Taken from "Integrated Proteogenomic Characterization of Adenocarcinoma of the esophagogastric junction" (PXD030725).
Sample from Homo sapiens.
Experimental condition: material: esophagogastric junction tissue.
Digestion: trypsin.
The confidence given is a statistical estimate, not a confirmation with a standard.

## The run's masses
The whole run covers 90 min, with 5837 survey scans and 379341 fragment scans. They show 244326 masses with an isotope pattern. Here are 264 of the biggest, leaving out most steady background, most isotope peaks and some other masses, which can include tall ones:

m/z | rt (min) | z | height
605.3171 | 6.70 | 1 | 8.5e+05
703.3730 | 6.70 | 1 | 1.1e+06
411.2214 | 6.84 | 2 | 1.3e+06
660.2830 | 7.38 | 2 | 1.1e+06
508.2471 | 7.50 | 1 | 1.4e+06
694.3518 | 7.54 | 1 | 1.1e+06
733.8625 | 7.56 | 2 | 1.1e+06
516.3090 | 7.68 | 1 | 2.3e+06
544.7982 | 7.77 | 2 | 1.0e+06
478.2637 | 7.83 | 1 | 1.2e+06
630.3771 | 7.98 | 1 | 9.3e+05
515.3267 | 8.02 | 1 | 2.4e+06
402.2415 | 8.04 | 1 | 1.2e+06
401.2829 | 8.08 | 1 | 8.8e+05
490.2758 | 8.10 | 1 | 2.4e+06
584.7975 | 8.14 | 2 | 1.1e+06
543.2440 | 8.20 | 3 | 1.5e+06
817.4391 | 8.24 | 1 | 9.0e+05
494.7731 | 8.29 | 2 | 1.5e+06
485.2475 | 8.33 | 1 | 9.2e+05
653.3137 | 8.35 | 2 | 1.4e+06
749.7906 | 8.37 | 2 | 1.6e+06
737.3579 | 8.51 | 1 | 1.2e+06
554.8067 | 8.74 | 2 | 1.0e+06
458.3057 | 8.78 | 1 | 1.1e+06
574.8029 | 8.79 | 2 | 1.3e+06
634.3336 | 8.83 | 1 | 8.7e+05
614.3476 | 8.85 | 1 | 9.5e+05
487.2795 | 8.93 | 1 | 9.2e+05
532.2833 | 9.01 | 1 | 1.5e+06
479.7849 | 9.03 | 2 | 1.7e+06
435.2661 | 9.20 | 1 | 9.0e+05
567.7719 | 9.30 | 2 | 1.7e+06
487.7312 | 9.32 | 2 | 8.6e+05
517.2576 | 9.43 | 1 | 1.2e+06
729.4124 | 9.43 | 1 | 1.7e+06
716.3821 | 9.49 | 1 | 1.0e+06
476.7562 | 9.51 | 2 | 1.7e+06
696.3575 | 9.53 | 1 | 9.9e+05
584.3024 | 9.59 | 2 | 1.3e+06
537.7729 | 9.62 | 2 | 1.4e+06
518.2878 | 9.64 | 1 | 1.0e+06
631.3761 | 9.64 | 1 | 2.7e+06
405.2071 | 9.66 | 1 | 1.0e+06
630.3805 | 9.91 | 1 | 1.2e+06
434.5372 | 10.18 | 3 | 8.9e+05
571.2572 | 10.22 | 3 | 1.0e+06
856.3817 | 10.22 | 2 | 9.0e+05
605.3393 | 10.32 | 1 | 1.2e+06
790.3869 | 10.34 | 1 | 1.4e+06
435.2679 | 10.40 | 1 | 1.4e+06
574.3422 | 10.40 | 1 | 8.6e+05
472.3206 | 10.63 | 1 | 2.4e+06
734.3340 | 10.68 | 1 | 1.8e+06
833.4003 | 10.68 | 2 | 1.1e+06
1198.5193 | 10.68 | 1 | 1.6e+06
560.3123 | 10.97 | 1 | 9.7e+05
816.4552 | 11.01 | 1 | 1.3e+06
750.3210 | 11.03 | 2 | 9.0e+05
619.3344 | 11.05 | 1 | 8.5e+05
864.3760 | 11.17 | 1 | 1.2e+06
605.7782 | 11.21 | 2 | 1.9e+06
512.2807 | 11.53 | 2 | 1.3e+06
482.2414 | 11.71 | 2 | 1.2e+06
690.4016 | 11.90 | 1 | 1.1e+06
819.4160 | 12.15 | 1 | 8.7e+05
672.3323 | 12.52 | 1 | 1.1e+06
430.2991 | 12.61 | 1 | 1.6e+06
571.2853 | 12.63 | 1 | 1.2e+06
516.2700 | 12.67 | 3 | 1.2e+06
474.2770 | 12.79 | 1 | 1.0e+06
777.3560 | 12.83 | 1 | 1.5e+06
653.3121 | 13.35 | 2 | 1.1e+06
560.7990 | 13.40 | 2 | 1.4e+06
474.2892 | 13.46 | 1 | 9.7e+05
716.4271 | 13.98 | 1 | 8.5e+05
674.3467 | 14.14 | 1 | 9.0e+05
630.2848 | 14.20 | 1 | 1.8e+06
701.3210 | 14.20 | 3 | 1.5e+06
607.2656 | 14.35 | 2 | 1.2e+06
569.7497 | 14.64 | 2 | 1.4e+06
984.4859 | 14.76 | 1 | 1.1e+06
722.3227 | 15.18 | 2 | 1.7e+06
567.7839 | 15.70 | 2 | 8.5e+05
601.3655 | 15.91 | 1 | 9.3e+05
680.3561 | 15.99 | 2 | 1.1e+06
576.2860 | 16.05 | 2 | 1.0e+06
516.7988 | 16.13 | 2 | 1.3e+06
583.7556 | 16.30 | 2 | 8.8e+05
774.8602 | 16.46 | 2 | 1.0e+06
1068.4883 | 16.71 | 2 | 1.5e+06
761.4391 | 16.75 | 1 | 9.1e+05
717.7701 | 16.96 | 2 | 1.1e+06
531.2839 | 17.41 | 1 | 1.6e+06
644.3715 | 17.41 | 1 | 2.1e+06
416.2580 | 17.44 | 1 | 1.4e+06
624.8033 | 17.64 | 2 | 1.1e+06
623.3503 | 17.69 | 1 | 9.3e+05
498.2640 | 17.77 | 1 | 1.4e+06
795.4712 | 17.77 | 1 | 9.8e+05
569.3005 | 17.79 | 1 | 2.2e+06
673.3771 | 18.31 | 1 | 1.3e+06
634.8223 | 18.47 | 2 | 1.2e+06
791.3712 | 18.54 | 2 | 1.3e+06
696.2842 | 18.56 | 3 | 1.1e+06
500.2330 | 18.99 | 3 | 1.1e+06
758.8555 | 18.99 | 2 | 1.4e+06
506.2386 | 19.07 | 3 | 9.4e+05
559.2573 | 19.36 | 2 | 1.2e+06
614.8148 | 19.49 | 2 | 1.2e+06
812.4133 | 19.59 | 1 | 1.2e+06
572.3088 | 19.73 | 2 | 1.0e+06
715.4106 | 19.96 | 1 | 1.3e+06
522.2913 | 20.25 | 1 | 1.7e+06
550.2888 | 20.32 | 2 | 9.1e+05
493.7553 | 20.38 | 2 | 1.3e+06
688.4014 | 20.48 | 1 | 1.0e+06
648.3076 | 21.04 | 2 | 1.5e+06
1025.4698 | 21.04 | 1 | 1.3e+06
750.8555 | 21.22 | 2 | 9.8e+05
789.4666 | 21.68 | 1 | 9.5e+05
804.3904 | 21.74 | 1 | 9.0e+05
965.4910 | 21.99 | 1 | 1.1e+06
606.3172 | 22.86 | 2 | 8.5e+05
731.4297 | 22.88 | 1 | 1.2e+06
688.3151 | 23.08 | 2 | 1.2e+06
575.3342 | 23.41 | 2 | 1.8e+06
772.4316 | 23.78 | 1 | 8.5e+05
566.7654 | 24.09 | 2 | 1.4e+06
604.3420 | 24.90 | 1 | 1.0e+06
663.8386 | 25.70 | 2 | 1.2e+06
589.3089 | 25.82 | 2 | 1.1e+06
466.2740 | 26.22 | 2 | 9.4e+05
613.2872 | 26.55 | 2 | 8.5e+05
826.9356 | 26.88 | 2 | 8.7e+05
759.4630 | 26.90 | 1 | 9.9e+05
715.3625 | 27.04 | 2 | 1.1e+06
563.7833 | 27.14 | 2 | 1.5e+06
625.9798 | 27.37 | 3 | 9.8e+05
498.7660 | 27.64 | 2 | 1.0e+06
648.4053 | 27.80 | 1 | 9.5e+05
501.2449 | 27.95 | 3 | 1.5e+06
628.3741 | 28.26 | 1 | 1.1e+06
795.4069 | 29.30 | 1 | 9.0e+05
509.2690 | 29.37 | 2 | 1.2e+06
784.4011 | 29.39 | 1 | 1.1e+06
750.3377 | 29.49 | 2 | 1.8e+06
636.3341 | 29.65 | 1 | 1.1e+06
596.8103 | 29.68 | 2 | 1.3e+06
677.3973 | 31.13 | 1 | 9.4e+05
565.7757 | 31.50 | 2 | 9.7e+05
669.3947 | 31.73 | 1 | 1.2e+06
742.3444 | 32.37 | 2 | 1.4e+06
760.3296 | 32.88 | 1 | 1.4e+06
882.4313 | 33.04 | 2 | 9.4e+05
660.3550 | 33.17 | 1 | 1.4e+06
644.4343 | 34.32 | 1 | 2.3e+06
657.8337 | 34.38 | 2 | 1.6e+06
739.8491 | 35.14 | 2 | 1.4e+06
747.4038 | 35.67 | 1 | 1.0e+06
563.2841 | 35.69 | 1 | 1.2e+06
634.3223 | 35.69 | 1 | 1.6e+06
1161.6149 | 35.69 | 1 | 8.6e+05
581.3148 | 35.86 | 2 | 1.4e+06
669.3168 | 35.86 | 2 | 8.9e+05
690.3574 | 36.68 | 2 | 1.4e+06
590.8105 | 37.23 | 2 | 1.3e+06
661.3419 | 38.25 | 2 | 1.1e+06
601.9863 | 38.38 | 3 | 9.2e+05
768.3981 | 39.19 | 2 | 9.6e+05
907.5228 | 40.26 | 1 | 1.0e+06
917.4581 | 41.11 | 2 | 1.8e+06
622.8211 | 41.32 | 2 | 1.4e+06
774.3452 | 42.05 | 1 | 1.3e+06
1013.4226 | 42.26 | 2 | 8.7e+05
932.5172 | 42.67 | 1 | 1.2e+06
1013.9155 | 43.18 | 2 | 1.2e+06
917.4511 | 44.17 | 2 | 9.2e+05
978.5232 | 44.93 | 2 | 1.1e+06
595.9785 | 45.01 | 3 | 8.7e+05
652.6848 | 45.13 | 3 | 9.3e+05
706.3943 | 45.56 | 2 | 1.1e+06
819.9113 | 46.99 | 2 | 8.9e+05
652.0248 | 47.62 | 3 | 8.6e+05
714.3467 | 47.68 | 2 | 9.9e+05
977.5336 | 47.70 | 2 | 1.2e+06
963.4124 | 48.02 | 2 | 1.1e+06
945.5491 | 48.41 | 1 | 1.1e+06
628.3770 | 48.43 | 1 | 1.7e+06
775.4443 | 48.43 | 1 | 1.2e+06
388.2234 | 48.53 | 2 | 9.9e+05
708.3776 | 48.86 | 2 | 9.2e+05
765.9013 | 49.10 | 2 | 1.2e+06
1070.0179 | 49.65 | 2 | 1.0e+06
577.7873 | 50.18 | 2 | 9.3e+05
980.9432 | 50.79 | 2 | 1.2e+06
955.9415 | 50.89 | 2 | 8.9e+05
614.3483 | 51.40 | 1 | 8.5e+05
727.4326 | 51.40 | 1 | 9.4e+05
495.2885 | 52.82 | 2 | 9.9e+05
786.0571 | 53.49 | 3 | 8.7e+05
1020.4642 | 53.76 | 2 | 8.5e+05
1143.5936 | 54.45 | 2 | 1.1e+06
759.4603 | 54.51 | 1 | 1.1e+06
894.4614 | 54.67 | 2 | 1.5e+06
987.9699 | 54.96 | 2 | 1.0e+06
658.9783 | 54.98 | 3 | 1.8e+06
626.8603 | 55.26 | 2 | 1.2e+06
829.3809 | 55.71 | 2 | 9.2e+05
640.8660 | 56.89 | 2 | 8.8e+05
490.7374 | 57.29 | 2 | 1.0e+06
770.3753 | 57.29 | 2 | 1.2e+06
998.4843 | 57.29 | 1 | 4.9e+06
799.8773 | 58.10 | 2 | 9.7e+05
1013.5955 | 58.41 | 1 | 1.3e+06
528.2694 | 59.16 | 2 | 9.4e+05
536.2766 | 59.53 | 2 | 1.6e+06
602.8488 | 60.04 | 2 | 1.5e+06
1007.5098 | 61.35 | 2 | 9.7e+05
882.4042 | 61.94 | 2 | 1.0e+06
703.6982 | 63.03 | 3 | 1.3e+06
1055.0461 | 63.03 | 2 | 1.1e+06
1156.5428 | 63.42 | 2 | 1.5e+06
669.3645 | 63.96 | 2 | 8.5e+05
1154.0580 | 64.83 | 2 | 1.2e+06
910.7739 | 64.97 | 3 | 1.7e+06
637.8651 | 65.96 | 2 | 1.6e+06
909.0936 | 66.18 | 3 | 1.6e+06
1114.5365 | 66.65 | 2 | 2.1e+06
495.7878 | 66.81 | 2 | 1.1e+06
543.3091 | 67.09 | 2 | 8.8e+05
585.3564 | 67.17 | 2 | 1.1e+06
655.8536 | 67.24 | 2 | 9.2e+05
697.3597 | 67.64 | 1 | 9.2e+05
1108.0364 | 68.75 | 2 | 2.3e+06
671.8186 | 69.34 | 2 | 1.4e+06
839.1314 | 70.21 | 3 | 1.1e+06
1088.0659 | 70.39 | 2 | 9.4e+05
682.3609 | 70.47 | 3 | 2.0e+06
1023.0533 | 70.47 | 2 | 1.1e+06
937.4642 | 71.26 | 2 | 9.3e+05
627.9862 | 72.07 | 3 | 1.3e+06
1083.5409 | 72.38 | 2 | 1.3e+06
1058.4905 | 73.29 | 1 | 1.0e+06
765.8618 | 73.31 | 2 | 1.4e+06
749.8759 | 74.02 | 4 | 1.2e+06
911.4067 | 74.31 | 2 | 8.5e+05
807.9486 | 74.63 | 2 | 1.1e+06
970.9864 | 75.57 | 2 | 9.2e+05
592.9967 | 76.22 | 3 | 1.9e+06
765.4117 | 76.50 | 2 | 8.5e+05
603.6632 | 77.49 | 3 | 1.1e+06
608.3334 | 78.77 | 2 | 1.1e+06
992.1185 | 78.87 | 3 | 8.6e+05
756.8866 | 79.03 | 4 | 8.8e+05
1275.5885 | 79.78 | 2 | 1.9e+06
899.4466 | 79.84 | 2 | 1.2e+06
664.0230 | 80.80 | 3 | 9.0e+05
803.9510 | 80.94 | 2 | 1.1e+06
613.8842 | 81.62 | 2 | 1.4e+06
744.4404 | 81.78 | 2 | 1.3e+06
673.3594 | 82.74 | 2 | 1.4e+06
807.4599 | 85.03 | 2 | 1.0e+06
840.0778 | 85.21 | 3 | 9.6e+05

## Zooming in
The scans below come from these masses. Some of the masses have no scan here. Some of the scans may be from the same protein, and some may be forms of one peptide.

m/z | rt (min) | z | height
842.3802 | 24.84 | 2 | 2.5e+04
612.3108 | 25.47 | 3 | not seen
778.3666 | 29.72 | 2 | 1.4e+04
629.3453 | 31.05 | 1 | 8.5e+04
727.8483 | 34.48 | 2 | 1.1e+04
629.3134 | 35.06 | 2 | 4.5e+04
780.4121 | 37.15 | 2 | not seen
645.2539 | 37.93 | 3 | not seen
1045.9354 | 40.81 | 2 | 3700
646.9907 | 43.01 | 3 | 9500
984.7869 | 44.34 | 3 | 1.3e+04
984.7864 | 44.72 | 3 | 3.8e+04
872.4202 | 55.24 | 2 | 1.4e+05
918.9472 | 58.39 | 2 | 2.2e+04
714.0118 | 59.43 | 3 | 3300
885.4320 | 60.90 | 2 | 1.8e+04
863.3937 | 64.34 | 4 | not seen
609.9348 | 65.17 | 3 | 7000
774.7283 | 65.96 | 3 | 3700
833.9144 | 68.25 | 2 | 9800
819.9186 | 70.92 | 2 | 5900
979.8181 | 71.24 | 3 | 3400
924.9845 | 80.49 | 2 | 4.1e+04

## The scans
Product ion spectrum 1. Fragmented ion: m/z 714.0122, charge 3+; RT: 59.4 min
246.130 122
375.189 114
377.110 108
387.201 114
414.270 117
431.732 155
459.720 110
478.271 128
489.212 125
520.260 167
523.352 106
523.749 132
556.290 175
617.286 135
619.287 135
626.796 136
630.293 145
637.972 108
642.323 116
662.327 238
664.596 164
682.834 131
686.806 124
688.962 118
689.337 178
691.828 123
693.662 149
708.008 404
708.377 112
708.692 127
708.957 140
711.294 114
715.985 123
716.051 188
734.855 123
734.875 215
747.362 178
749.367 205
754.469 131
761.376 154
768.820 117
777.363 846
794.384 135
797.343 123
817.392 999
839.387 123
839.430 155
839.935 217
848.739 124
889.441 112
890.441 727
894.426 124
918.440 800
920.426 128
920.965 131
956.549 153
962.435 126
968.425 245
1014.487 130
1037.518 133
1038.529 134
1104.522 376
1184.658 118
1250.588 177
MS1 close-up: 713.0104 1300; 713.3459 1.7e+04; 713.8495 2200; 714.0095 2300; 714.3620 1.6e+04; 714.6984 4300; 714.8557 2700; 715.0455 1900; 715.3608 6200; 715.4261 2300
Candidate peptides: {"FRPDNFIFGQTGAGNNWAK": "90%"}
Peak identities: 387.201: y3-NH3; 459.720: y9^2; 523.749: y10^2; 617.286: y12-NH3^2; 630.293: b5; 662.327: b11^2; 689.337: y6; 708.008: prec-H2O^3; 747.362: y14-NH3^2; 749.367: a6; 777.363: b6; 817.392: y8; 890.441: b7; 918.440: y9; 1037.518: b8; 1038.529: b8 isotope; 1250.588: y12

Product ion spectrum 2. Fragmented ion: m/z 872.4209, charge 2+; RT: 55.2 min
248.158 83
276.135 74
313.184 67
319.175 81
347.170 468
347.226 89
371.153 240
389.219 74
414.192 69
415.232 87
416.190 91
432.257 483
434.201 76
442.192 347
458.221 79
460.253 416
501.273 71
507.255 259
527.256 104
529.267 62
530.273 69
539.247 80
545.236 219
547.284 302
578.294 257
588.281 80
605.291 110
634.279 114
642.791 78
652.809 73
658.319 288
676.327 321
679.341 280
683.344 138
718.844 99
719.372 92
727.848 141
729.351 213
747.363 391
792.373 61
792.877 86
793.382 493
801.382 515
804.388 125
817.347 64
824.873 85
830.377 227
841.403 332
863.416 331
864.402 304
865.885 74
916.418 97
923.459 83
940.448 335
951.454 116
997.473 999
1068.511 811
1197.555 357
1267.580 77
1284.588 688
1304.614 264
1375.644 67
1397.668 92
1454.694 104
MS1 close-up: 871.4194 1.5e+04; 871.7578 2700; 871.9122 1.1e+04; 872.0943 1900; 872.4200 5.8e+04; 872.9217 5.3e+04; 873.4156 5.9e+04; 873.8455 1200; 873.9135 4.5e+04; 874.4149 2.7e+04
Candidate peptides: {"AAFGLSEAGFNTAC[+57.0215]VTK": "99%"}
Peak identities: 248.158: y2; 276.135: int AFG; 319.175: a4; 347.170: b4; 347.226: y3; 389.219: int AFGL; 432.257: a5; 434.201: int FNTA; 460.253: b5; 507.255: y4; 547.284: b6; 578.294: y5; 634.279: y12-NH3^2; 642.791: y12^2; 658.319: b7-H2O; 676.327: b7; 679.341: y6; 718.844: y14-H2O^2; 719.372: a8; 727.848: y14^2; 729.351: b8-H2O; 747.363: b8; 792.373: y15-H2O^2; 792.877: y15-NH3^2; 793.382: y7; 801.382: y15^2; 804.388: b9; 863.416: prec-H2O^2; 923.459: a10; 940.448: y8; 951.454: b10; 997.473: y9; 1068.511: y10; 1197.555: y11; 1284.588: y12; 1397.668: y13; 1454.694: y14

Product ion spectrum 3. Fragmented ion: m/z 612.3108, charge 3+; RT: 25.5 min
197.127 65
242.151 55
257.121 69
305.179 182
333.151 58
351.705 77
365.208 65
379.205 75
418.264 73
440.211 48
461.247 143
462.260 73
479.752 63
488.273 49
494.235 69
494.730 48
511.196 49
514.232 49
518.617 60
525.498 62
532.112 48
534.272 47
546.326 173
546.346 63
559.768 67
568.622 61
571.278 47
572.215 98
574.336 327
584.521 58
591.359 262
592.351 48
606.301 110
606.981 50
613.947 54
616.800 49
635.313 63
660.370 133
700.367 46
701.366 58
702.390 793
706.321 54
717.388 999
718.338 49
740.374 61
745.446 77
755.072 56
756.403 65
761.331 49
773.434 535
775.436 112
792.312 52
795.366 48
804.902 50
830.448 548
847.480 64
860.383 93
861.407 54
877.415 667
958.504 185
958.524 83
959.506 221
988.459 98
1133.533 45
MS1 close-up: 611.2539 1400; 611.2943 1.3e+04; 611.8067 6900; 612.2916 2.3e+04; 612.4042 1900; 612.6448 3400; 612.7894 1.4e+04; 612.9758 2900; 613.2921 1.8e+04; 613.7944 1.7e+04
Candidate peptides: {"[-18.0106]-EIVHIQAGQC[+57.0215]GNQIGTK": "65%", "anything else": "35%"}
Peak identities: 197.127: a2; 242.151: int IQ; 257.121: int QAG; 305.179: y3; 351.705: b6^2; 379.205: int HIQ; 418.264: y4; 461.247: b4; 479.752: b9^2; 494.235: y9-H2O^2; 494.730: y9-NH3^2; 546.326: y5; 559.768: b10^2; 574.336: b5; 606.301: prec-H2O^3; 660.370: y6; 700.367: y7-NH3; 702.390: b6; 717.388: y7; 756.403: b7-NH3; 773.434: b7; 830.448: b8; 860.383: y8-NH3; 877.415: y8; 958.504: b9; 959.506: b9 isotope; 988.459: y9-NH3; 1133.533: y11

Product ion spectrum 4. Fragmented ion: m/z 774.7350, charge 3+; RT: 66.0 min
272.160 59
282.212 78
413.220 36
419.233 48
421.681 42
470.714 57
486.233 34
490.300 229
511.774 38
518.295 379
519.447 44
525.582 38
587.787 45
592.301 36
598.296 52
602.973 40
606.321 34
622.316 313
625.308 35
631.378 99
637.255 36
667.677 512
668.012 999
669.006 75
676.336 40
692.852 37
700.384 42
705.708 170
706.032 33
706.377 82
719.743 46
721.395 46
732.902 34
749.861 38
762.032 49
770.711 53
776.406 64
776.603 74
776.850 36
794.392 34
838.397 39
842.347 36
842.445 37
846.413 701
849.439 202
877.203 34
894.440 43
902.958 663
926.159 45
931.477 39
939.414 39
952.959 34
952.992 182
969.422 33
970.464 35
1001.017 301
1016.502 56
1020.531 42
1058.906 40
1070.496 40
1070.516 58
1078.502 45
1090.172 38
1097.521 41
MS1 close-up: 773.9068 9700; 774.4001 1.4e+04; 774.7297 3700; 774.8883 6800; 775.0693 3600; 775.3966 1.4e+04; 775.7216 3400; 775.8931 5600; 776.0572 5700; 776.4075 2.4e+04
Candidate peptides: {"[-18.0106]-EPIPVLPTVHYNMGGIPTNYK": "40%", "anything else": "60%"}
Peak identities: 419.233: b4; 490.300: a5; 518.295: b5; 598.296: int PTVHY; 622.316: y5; 631.378: b6; 667.677: y18^3; 668.012: y18^3 isotope; 794.392: b15^2; 842.445: b16-NH3^2; 846.413: y15^2; 849.439: y8; 894.440: y16-NH3^2; 902.958: y16^2; 1001.017: y18^2

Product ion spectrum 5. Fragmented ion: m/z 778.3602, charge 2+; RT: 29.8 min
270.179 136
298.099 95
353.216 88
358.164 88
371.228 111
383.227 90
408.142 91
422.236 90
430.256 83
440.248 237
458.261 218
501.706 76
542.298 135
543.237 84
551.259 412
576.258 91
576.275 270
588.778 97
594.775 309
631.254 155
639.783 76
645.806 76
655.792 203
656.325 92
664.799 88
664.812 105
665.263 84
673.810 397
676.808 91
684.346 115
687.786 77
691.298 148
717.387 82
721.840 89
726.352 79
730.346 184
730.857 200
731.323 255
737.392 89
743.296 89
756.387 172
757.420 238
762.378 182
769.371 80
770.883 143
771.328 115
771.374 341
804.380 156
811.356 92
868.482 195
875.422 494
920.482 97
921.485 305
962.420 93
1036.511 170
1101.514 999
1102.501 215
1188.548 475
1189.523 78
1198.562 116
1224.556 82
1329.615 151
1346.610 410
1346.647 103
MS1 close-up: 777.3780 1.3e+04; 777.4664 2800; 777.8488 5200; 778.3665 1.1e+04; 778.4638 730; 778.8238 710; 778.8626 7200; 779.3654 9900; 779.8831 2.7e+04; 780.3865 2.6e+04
Candidate peptides: {"IDEYDYSKPIQGQ": "60%", "anything else": "40%"}
Peak identities: 358.164: b3; 542.298: y5; 655.792: y11-NH3^2; 721.840: y12^2; 757.420: y7; 769.371: prec-H2O^2; 920.482: y8; 1198.562: y10; 1224.556: b10

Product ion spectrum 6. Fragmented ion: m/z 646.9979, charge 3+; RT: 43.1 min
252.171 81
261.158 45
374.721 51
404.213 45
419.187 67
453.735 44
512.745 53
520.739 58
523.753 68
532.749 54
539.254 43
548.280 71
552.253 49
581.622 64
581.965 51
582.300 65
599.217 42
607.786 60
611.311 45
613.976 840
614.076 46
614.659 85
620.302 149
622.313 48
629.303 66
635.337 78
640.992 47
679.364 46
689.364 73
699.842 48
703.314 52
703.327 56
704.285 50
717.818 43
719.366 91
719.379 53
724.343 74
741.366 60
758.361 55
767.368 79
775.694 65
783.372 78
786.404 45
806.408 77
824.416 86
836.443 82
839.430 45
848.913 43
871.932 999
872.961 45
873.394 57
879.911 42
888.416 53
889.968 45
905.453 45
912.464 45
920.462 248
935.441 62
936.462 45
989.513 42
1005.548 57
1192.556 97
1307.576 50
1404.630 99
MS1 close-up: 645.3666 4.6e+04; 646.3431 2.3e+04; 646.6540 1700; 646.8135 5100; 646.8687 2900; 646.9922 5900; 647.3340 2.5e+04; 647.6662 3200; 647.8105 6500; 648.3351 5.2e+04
Candidate peptides: {"VPPIKPN[+0.9840]AGEESVMNLDK": "98%"}
Peak identities: 532.749: y9^2; 552.253: y10-H2O^2; 581.622: y16^3; 613.976: y17^3; 620.302: y5; 640.992: prec-H2O^3; 719.379: y6; 806.408: y7; 839.430: b16^2; 871.932: y16^2; 920.462: y17^2; 935.441: y8; 1192.556: y11; 1307.576: y12; 1404.630: y13

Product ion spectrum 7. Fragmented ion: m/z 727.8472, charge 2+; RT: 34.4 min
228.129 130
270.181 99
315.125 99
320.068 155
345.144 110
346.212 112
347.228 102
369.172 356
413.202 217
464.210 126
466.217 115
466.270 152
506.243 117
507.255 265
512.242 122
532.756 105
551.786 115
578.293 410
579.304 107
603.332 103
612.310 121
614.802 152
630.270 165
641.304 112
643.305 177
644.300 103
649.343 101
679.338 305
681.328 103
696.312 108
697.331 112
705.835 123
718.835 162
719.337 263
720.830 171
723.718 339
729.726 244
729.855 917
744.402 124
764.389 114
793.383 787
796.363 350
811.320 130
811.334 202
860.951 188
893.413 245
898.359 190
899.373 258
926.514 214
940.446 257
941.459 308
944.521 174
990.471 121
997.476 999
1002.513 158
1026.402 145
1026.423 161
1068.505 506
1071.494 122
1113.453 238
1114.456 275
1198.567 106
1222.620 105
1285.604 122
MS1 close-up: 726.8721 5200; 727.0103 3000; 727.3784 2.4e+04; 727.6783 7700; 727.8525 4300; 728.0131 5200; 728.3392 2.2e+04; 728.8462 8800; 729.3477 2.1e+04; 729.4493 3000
Against scan 2, this peptide measures about 289.15 Da lighter. The peaks in common include scan 2's y3, y4, y5, y6, y7, y8, y9 and y10.
Candidate peptides: {"GLSEAGFNTAC[+57.0215]VTK": "99%"}
Peak identities: 347.228: y3; 369.172: b4-H2O; 507.255: y4; 578.293: y5; 644.300: b7-H2O; 679.338: y6; 718.835: prec-H2O^2; 719.337: prec-NH3^2; 793.383: y7; 940.446: y8; 997.476: y9; 1068.505: y10

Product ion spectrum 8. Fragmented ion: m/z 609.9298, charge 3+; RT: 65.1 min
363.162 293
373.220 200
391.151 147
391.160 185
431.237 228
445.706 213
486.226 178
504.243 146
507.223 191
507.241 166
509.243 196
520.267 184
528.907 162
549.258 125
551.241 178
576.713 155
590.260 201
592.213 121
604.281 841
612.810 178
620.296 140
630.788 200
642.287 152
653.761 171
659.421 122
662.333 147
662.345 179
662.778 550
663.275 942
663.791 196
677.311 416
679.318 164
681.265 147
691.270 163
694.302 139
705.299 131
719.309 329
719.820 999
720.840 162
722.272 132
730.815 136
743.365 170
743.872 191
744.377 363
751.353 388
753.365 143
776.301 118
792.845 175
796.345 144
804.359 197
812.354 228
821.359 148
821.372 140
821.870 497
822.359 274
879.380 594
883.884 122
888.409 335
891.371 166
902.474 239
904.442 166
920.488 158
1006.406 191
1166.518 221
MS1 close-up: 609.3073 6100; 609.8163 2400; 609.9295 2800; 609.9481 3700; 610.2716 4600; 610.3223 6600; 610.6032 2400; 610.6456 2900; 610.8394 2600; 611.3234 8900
Candidate peptides: {"ADGFLC[+57.0215]EFHFPATC[+57.0215]R": "99%"}
Peak identities: 363.162: a4; 391.160: b4; 486.226: b5-H2O; 504.243: b5; 507.241: y4; 509.243: y8-H2O^2; 528.907: y12^3; 604.281: y5; 653.761: y10-H2O^2; 662.778: y10^2; 719.309: y11^2; 751.353: y6; 792.845: y12^2; 812.354: y13-H2O^2; 821.372: y13^2; 888.409: y7

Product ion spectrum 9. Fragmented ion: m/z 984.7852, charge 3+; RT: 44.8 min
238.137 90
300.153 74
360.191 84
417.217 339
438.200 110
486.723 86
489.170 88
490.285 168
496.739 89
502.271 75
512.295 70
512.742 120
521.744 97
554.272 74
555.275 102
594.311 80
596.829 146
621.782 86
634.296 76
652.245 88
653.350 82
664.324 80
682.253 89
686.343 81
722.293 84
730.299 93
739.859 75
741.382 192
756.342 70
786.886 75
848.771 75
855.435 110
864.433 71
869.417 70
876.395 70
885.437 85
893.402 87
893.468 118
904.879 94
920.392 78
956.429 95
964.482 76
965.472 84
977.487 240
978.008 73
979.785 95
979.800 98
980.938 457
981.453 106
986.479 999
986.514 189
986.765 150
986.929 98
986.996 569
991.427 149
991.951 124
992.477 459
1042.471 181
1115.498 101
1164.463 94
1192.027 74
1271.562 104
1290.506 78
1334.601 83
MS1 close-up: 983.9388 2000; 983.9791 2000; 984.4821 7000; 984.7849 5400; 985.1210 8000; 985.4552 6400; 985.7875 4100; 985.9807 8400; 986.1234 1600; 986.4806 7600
Candidate peptides: {"HVN[+0.9840]GQDQIVPGLYAC[+57.0215]GEAAC[+57.0215]ASVHGANR": "80%", "anything else": "20%"}
Peak identities: 360.191: y3; 417.217: y4; 438.200: b8-H2O^2; 496.739: b9^2; 512.742: y10-H2O^2; 521.744: y10^2; 554.272: y5; 621.782: y12^2; 653.350: y6; 730.299: y14^2; 876.395: b8-NH3; 893.402: b8; 964.482: a9; 980.938: y19^2; 992.477: b9; 1042.471: y10

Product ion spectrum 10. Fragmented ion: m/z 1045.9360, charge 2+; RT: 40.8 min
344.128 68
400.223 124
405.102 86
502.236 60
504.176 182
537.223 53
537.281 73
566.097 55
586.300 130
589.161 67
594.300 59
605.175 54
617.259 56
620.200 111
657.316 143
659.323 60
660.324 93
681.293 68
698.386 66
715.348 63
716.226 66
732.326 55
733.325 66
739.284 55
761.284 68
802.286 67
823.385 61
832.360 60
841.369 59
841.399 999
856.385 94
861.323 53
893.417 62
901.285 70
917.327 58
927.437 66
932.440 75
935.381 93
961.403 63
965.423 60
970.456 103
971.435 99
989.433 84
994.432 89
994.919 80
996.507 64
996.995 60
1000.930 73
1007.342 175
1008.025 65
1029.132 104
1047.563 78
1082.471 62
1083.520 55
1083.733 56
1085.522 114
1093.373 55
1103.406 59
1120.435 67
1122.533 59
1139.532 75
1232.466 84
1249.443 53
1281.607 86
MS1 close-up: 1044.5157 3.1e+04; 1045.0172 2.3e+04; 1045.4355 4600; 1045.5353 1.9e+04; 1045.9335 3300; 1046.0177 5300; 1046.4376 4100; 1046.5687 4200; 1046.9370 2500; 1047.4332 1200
Candidate peptides: {"C[+57.0215]EDVDDC[+57.0215]ILEPSPC[+57.0215]PQR at M+1": "99%"}
Peak identities: 400.223: y3; 405.102: b3; 502.236: int DC[+57.0215]IL; 504.176: b4; 657.316: y5; 716.226: b6-H2O; 823.385: y7-H2O; 841.399: y7; 965.423: y16^2; 970.456: y8; 1007.342: b8; 1083.520: y9; 1120.435: b9

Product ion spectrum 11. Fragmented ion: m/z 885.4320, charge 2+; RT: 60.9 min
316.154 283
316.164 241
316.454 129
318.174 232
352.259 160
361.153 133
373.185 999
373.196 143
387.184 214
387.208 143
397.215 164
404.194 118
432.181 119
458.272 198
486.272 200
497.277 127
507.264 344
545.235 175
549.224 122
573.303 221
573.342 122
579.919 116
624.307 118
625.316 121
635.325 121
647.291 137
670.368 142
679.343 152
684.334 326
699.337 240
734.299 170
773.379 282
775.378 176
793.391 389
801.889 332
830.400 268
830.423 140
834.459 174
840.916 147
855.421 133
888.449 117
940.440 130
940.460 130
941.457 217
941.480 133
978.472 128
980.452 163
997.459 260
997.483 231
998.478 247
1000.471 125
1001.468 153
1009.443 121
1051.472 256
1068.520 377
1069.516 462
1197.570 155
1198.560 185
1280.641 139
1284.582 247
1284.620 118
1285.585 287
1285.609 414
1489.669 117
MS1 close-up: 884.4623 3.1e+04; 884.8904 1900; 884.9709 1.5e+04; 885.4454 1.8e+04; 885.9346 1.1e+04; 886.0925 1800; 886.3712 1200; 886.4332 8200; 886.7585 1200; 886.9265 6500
Relative to scan 2, this peptide measures about 26.02 Da heavier. Recurring here: that scan's y4, y6, y7, y8, y9, y10, y11 and y12. Shifted by that mass: scan 2's b4 to 373.185, b5 to 486.272, b6 to 573.303, b8 to 773.379, b9 to 830.400.
Candidate peptides: {"[+26.0157]-AAFGLSEAGFNTAC[+57.0215]VTK": "90%"}
Peak identities: 316.164: b3; 361.153: int C[+57.0215]VT; 373.185: b4; 387.184: int GLSE; 458.272: a5; 486.272: b5; 507.264: y4; 573.303: b6; 679.343: y6; 684.334: b7-H2O; 699.337: y13^2; 773.379: b8; 775.378: y7-H2O; 793.391: y7; 830.400: b9; 940.460: y8; 980.452: y9-NH3; 997.483: y9; 998.478: y9 isotope; 1051.472: y10-NH3; 1068.520: y10; 1069.516: y10 isotope; 1197.570: y11; 1284.582: y12; 1285.585: y12 isotope

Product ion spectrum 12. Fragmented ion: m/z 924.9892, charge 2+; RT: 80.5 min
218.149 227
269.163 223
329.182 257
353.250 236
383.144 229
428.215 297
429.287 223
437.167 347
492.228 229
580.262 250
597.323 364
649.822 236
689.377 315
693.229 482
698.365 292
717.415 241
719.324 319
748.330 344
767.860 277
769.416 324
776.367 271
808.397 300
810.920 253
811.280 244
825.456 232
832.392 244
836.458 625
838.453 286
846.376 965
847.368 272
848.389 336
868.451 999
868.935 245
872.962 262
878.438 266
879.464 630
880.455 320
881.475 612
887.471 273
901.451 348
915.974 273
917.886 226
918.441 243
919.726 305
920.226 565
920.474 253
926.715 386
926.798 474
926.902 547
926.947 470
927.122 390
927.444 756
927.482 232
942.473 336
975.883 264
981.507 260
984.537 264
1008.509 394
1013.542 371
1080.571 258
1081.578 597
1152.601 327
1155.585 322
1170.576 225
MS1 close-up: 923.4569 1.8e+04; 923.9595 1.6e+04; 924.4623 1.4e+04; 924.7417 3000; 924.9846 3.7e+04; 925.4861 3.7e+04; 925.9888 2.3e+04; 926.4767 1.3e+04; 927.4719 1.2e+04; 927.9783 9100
Candidate peptides: {"LPGISETAMIFAGVDVTK": "90%"}
Peak identities: 597.323: b6; 689.377: y7; 698.365: b7; 769.416: b8; 810.920: y16-H2O^2; 836.458: y8; 868.451: y17^2; 915.974: prec-H2O^2; 1013.542: b10; 1080.571: y10

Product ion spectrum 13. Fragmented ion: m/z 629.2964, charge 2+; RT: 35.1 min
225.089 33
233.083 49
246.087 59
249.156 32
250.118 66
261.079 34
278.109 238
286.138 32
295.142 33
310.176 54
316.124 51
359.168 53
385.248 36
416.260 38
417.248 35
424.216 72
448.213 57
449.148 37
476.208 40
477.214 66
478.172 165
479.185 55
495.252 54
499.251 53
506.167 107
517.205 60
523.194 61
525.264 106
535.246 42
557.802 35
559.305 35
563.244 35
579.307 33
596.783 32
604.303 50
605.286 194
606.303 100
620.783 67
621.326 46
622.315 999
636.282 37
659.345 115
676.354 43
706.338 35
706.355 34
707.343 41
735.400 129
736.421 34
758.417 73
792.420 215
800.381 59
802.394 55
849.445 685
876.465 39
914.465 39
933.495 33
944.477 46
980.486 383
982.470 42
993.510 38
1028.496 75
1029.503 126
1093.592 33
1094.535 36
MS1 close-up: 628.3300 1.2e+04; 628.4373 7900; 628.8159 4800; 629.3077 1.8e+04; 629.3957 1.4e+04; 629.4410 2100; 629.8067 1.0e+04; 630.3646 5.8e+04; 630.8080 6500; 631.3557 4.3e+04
Candidate peptides: {"YNMGGIPTNYK": "99%"}
Peak identities: 246.087: int NM; 250.118: a2; 278.109: b2; 310.176: y2; 424.216: y3; 449.148: b4-NH3; 476.208: int PTNY; 506.167: b5-NH3; 523.194: b5; 525.264: y4; 604.303: y5-H2O; 605.286: y5-NH3; 620.783: prec-NH3^2; 622.315: y5; 636.282: b6; 735.400: y6; 792.420: y7; 849.445: y8; 980.486: y9; 1094.535: y10

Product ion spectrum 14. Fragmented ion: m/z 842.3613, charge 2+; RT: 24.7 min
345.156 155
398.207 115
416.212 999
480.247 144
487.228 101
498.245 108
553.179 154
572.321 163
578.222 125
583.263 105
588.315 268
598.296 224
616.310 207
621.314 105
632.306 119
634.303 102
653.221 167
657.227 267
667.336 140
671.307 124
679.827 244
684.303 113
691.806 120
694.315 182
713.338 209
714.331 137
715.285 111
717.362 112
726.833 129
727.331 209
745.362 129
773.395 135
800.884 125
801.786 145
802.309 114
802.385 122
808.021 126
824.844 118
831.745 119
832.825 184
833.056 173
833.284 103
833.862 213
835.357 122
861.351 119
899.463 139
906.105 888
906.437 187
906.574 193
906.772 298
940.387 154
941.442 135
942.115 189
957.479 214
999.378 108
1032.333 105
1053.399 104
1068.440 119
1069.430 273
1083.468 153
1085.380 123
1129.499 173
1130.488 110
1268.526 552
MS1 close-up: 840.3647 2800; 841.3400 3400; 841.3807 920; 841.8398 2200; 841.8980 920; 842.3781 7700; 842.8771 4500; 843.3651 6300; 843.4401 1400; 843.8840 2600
Candidate peptides: unknown

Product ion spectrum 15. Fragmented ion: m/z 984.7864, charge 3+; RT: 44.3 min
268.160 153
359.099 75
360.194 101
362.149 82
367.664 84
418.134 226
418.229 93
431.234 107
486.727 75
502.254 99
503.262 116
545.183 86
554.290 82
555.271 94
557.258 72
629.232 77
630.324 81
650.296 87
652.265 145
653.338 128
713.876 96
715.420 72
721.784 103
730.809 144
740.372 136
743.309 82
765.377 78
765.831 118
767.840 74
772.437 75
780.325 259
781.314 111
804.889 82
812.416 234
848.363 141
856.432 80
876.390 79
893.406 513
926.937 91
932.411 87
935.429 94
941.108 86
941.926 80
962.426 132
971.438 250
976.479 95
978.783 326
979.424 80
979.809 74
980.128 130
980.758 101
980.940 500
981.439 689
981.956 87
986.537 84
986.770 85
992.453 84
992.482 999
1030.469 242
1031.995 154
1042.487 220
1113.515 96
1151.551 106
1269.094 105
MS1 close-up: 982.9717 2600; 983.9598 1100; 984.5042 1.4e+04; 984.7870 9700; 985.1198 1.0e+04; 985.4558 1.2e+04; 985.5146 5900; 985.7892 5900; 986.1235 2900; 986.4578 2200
Candidate peptides: {"HVN[+0.9840]GQDQIVPGLYAC[+57.0215]GEAAC[+57.0215]ASVHGANR": "85%", "anything else": "15%"}
Peak identities: 360.194: y3; 418.134: int AC[+57.0215]GE; 554.290: y5; 557.258: y11^2; 630.324: b12^2; 650.296: y13^2; 652.265: b6; 653.338: y6; 721.784: y14-NH3^2; 740.372: y7; 765.831: y15^2; 780.325: b7; 876.390: b8-NH3; 893.406: b8; 932.411: y18^2; 971.438: y9; 978.783: prec-H2O^3; 980.940: y19^2; 981.439: y19^2 isotope; 992.482: b9; 1030.469: y20^2; 1042.487: y10; 1113.515: y11

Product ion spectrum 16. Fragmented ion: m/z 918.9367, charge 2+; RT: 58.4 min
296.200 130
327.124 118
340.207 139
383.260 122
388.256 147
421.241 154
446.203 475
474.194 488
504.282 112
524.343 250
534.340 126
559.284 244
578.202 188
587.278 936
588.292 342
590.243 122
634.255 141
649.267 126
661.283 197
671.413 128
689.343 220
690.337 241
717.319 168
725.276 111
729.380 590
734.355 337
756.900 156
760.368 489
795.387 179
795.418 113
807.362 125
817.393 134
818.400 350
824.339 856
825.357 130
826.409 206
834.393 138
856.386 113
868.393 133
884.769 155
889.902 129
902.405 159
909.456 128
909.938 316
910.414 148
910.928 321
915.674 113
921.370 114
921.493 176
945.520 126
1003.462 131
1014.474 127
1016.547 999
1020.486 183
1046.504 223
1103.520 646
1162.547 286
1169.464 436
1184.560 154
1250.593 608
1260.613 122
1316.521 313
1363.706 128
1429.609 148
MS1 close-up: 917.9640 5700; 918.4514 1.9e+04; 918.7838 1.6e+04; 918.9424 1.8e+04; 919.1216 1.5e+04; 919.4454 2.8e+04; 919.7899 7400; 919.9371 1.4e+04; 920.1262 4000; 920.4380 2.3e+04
Relative to scan 1, this peptide measures about 303.16 Da lighter. The peaks in common include scan 1's y6, y8 and y12. Moved by the same mass: that scan's b7 to 587.278 (b5 here), b8 to 734.355 (b6 here).
Candidate peptides: {"PDNFIFGQTGAGNNWAK": "99%"}
Peak identities: 327.124: b3; 446.203: a4; 474.194: b4; 559.284: a5; 587.278: b5; 689.343: y6; 717.319: b6-NH3; 734.355: b6; 760.368: y7; 817.393: y8; 902.405: b8-NH3; 909.938: prec-H2O^2; 910.414: prec-NH3^2; 1003.462: b9-NH3; 1020.486: b9; 1046.504: y10; 1103.520: y11; 1250.593: y12

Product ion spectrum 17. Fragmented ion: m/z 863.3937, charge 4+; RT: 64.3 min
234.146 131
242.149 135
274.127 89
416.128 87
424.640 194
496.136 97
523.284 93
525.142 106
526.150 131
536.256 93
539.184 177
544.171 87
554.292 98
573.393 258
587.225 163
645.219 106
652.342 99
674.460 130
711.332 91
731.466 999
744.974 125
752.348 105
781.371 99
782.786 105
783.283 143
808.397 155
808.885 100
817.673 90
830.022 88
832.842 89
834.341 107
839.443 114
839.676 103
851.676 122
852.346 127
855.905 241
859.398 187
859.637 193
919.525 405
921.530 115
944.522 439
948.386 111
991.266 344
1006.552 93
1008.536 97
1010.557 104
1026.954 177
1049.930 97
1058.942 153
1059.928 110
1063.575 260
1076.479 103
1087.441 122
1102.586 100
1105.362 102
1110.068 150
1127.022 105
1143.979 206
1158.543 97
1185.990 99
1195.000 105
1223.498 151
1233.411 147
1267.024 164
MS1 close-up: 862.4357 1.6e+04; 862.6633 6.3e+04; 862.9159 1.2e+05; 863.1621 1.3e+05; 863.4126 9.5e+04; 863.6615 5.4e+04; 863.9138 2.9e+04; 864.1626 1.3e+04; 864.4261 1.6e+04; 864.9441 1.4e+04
Candidate peptides: {"EC[+57.0215]EHC[+57.0215]DC[+57.0215]LQGFQLTHSLGGGTGSGMGTLLISK": "90%"}
Peak identities: 234.146: y2; 416.128: b6^2; 496.136: b7^2; 523.284: y11-H2O^2; 573.393: y5; 645.219: b10^2; 731.466: y7; 782.786: b12^2; 783.283: b12^2 isotope; 919.525: y9; 991.266: b7; 1006.552: y10; 1049.930: b17-NH3^2; 1063.575: y11; 1110.068: y23^2; 1143.979: b20^2; 1185.990: b21-NH3^2

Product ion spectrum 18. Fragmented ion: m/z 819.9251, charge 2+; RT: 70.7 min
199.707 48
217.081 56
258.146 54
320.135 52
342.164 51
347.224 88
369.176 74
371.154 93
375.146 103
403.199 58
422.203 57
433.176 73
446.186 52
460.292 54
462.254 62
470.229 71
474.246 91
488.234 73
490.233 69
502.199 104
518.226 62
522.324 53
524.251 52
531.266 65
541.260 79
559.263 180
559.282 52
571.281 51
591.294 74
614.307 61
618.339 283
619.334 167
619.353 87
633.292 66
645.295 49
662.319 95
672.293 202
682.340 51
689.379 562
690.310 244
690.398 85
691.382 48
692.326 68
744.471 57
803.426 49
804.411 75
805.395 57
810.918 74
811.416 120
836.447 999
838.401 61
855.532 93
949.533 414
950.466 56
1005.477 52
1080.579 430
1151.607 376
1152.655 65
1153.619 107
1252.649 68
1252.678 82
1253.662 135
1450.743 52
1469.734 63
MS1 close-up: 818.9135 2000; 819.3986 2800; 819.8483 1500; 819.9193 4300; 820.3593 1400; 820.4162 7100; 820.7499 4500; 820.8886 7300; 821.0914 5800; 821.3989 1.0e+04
Relative to scan 12, this peptide measures about 210.13 Da lighter. The peaks in common include scan 12's y7, y8 and y10. Shifted by that mass: scan 12's b7 to 488.234 (b5 here).
Candidate peptides: {"GISETAMIFAGVDVTK": "99%"}
Peak identities: 217.081: int SE; 258.146: b3; 347.224: y3; 369.176: b4-H2O; 433.176: int ETAM; 462.254: y4; 470.229: b5-H2O; 488.234: b5; 541.260: b6-H2O; 559.263: b6; 618.339: y6; 662.319: a7; 672.293: b7-H2O; 682.340: y13-H2O^2; 689.379: y7; 690.310: b7; 810.918: prec-H2O^2; 811.416: prec-NH3^2; 836.447: y8; 949.533: y9; 950.466: b9; 1080.579: y10; 1151.607: y11; 1252.649: y12; 1450.743: y14-H2O

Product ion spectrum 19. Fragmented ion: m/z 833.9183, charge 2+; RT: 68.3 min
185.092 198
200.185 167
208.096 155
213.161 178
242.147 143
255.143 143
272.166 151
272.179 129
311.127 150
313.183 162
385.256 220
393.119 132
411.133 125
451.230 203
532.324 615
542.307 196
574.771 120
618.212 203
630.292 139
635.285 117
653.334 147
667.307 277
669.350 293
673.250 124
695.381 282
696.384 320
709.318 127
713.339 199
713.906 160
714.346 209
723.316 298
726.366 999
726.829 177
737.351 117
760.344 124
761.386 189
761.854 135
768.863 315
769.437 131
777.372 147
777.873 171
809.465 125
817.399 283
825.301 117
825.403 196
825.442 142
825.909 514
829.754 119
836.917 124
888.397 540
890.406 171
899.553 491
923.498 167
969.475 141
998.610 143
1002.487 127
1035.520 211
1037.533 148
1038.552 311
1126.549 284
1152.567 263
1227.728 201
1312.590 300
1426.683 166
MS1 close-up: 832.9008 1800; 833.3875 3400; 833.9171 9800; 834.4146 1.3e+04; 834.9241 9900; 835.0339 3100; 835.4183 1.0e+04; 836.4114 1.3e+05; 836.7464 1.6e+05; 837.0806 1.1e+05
Candidate peptides: {"IQLC[+57.0215]DNDIYFIPR": "99%"}
Peak identities: 242.147: b2; 255.143: y2-NH3; 385.256: y3; 532.324: y4; 630.292: b5; 695.381: y5; 713.339: y11^2; 768.863: y12-NH3^2; 777.372: y12^2; 777.873: y12^2 isotope; 825.403: prec-NH3^2; 923.498: y7; 1037.533: y8; 1152.567: y9; 1312.590: y10

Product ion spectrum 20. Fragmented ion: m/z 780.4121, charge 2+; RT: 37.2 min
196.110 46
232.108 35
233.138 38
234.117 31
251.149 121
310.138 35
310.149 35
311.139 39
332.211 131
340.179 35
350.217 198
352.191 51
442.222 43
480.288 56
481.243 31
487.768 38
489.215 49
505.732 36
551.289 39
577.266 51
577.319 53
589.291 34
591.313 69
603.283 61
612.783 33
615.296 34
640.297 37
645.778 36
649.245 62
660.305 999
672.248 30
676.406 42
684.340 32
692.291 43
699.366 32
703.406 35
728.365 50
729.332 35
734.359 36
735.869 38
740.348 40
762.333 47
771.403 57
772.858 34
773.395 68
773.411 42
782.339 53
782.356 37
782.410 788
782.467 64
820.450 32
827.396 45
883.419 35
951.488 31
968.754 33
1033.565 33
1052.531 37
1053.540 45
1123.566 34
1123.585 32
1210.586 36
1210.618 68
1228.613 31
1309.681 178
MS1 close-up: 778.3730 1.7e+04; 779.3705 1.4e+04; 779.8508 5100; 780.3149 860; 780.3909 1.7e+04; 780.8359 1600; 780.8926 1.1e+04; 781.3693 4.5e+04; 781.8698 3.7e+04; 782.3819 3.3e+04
Candidate peptides: {"HLVSATMSGVTTSLR": "99%"}
Peak identities: 233.138: b2-H2O; 251.149: b2; 332.211: b3-H2O; 350.217: b3; 591.313: b6-H2O; 676.406: y6; 684.340: b14-H2O^2; 771.403: prec-H2O^2; 820.450: y8; 827.396: b8; 951.488: y9; 1052.531: y10; 1053.540: y10 isotope; 1123.585: y11; 1210.618: y12; 1309.681: y13

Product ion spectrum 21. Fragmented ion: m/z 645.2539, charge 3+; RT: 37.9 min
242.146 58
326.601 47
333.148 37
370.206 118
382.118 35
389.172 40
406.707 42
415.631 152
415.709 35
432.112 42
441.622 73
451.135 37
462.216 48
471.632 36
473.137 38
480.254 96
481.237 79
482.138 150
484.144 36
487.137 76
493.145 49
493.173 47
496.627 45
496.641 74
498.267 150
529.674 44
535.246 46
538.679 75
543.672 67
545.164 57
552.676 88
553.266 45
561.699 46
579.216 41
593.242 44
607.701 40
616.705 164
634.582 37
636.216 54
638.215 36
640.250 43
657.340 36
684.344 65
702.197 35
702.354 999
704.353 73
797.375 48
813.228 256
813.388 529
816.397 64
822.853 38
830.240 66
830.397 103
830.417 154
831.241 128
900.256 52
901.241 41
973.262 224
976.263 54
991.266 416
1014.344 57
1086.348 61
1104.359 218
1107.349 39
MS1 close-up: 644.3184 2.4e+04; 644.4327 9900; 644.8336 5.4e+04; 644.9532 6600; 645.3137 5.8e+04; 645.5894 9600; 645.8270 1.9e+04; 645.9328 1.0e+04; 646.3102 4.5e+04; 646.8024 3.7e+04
Candidate peptides: {"EC[+57.0215]EHC[+57.0215]DC[+57.0215]LQGFQLTH": "99%"}
Peak identities: 370.206: y3; 406.707: y7-H2O^2; 415.709: y7^2; 480.254: y4-H2O; 481.237: y4-NH3; 487.137: b7-H2O^2; 498.267: y4; 543.672: b8-H2O^2; 552.676: b8^2; 607.701: b9-H2O^2; 616.705: b9^2; 636.216: b10-H2O^2; 684.344: y6-H2O; 702.354: y6; 813.228: b6-H2O; 813.388: y7-NH3; 822.853: y13^2; 830.417: y7; 831.241: b6; 973.262: b7-H2O; 991.266: b7; 1086.348: b8-H2O; 1104.359: b8

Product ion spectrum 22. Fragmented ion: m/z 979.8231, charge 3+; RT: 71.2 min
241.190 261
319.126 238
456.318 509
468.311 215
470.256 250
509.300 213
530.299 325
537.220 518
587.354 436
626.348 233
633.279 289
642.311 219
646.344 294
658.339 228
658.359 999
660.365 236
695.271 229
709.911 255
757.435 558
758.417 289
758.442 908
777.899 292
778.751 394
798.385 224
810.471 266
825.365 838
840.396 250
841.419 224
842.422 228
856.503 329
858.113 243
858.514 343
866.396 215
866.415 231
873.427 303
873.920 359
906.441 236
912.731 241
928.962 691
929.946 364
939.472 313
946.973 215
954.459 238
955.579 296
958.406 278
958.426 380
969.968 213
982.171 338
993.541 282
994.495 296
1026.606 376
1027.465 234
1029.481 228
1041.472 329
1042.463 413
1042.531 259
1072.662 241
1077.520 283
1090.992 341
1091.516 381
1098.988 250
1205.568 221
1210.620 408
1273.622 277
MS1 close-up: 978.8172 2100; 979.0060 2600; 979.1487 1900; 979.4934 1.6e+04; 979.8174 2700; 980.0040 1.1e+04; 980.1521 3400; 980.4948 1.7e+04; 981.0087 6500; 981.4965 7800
Candidate peptides: {"VSDSISAQYPVVDHEFDAVVVGAGGAGLR with a sodium ion in place of a proton (+21.982 Da) (unlocalised)": "40%", "anything else": "60%"}
Peak identities: 530.299: y6; 642.311: b7-H2O; 658.359: y8; 757.435: y9; 777.899: y16^2; 825.365: b15^2; 856.503: y10; 955.579: y11; 1026.606: y12; 1041.472: b19^2; 1090.992: b20^2

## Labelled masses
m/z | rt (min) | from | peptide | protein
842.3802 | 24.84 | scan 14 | no label | -
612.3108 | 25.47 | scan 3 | [-18.0106]-EIVHIQAGQC[+57.0215]GNQIGTK (uncertain) | TUBB6, if the peptide is right
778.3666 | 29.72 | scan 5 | IDEYDYSKPIQGQ (uncertain) | SDHA, if the peptide is right
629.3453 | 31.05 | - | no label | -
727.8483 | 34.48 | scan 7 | GLSEAGFNTAC[+57.0215]VTK | SDHA
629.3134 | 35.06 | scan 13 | YNMGGIPTNYK | SDHA
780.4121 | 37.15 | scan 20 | HLVSATMSGVTTSLR | TUBB6 (or a close relative)
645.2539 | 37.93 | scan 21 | EC[+57.0215]EHC[+57.0215]DC[+57.0215]LQGFQLTH | TUBB6
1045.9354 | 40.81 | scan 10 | C[+57.0215]EDVDDC[+57.0215]ILEPSPC[+57.0215]PQR at M+1 | THBD
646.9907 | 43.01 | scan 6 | VPPIKPN[+0.9840]AGEESVMNLDK | SDHA
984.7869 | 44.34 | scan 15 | HVN[+0.9840]GQDQIVPGLYAC[+57.0215]GEAAC[+57.0215]ASVHGANR | SDHA
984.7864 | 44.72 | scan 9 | HVN[+0.9840]GQDQIVPGLYAC[+57.0215]GEAAC[+57.0215]ASVHGANR (uncertain) | SDHA, if the peptide is right
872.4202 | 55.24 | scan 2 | AAFGLSEAGFNTAC[+57.0215]VTK | SDHA
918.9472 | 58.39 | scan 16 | PDNFIFGQTGAGNNWAK | TUBB6
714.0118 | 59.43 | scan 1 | FRPDNFIFGQTGAGNNWAK | TUBB6
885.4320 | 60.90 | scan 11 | [+26.0157]-AAFGLSEAGFNTAC[+57.0215]VTK | SDHA
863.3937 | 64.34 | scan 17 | EC[+57.0215]EHC[+57.0215]DC[+57.0215]LQGFQLTHSLGGGTGSGMGTLLISK | TUBB6
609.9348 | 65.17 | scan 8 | ADGFLC[+57.0215]EFHFPATC[+57.0215]R | THBD
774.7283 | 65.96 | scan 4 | [-18.0106]-EPIPVLPTVHYNMGGIPTNYK (only a guess) | SDHA, if the peptide is right
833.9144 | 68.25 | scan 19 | IQLC[+57.0215]DNDIYFIPR | RSBN1
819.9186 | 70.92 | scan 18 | GISETAMIFAGVDVTK | SDHA
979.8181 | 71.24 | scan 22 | VSDSISAQYPVVDHEFDAVVVGAGGAGLR and a sodium ion in place of a proton (+21.982 Da), position not fixed by the fragments (only a guess) | SDHA, if the peptide is right
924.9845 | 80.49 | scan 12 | LPGISETAMIFAGVDVTK | SDHA

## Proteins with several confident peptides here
- Scans 1, 16, 17, 20 and 21: 5 peptides of Tubulin beta-6 chain (TUBB6, Q9BUF5). These scans cover residues 85-103, 123-154 and 227-241 of its 446 residues. 1 of the peptides could also come from a close relative. Scan 3 may belong here too.
- Scans 2, 6, 7, 11, 12, 13, 15 and 18: 7 peptides of Succinate dehydrogenase [ubiquinone] flavoprotein subunit, mitochondrial (SDHA, P31040). These scans cover residues 76-92, 380-397, 408-418, 424-451 and 481-498 of its 664 residues. Scans 4, 5, 9 and 22 may belong here too.
- Scans 8 and 10: 2 peptides of Thrombomodulin (THBD, P07204). These scans cover residues 162-176 and 323-339 of its 575 residues.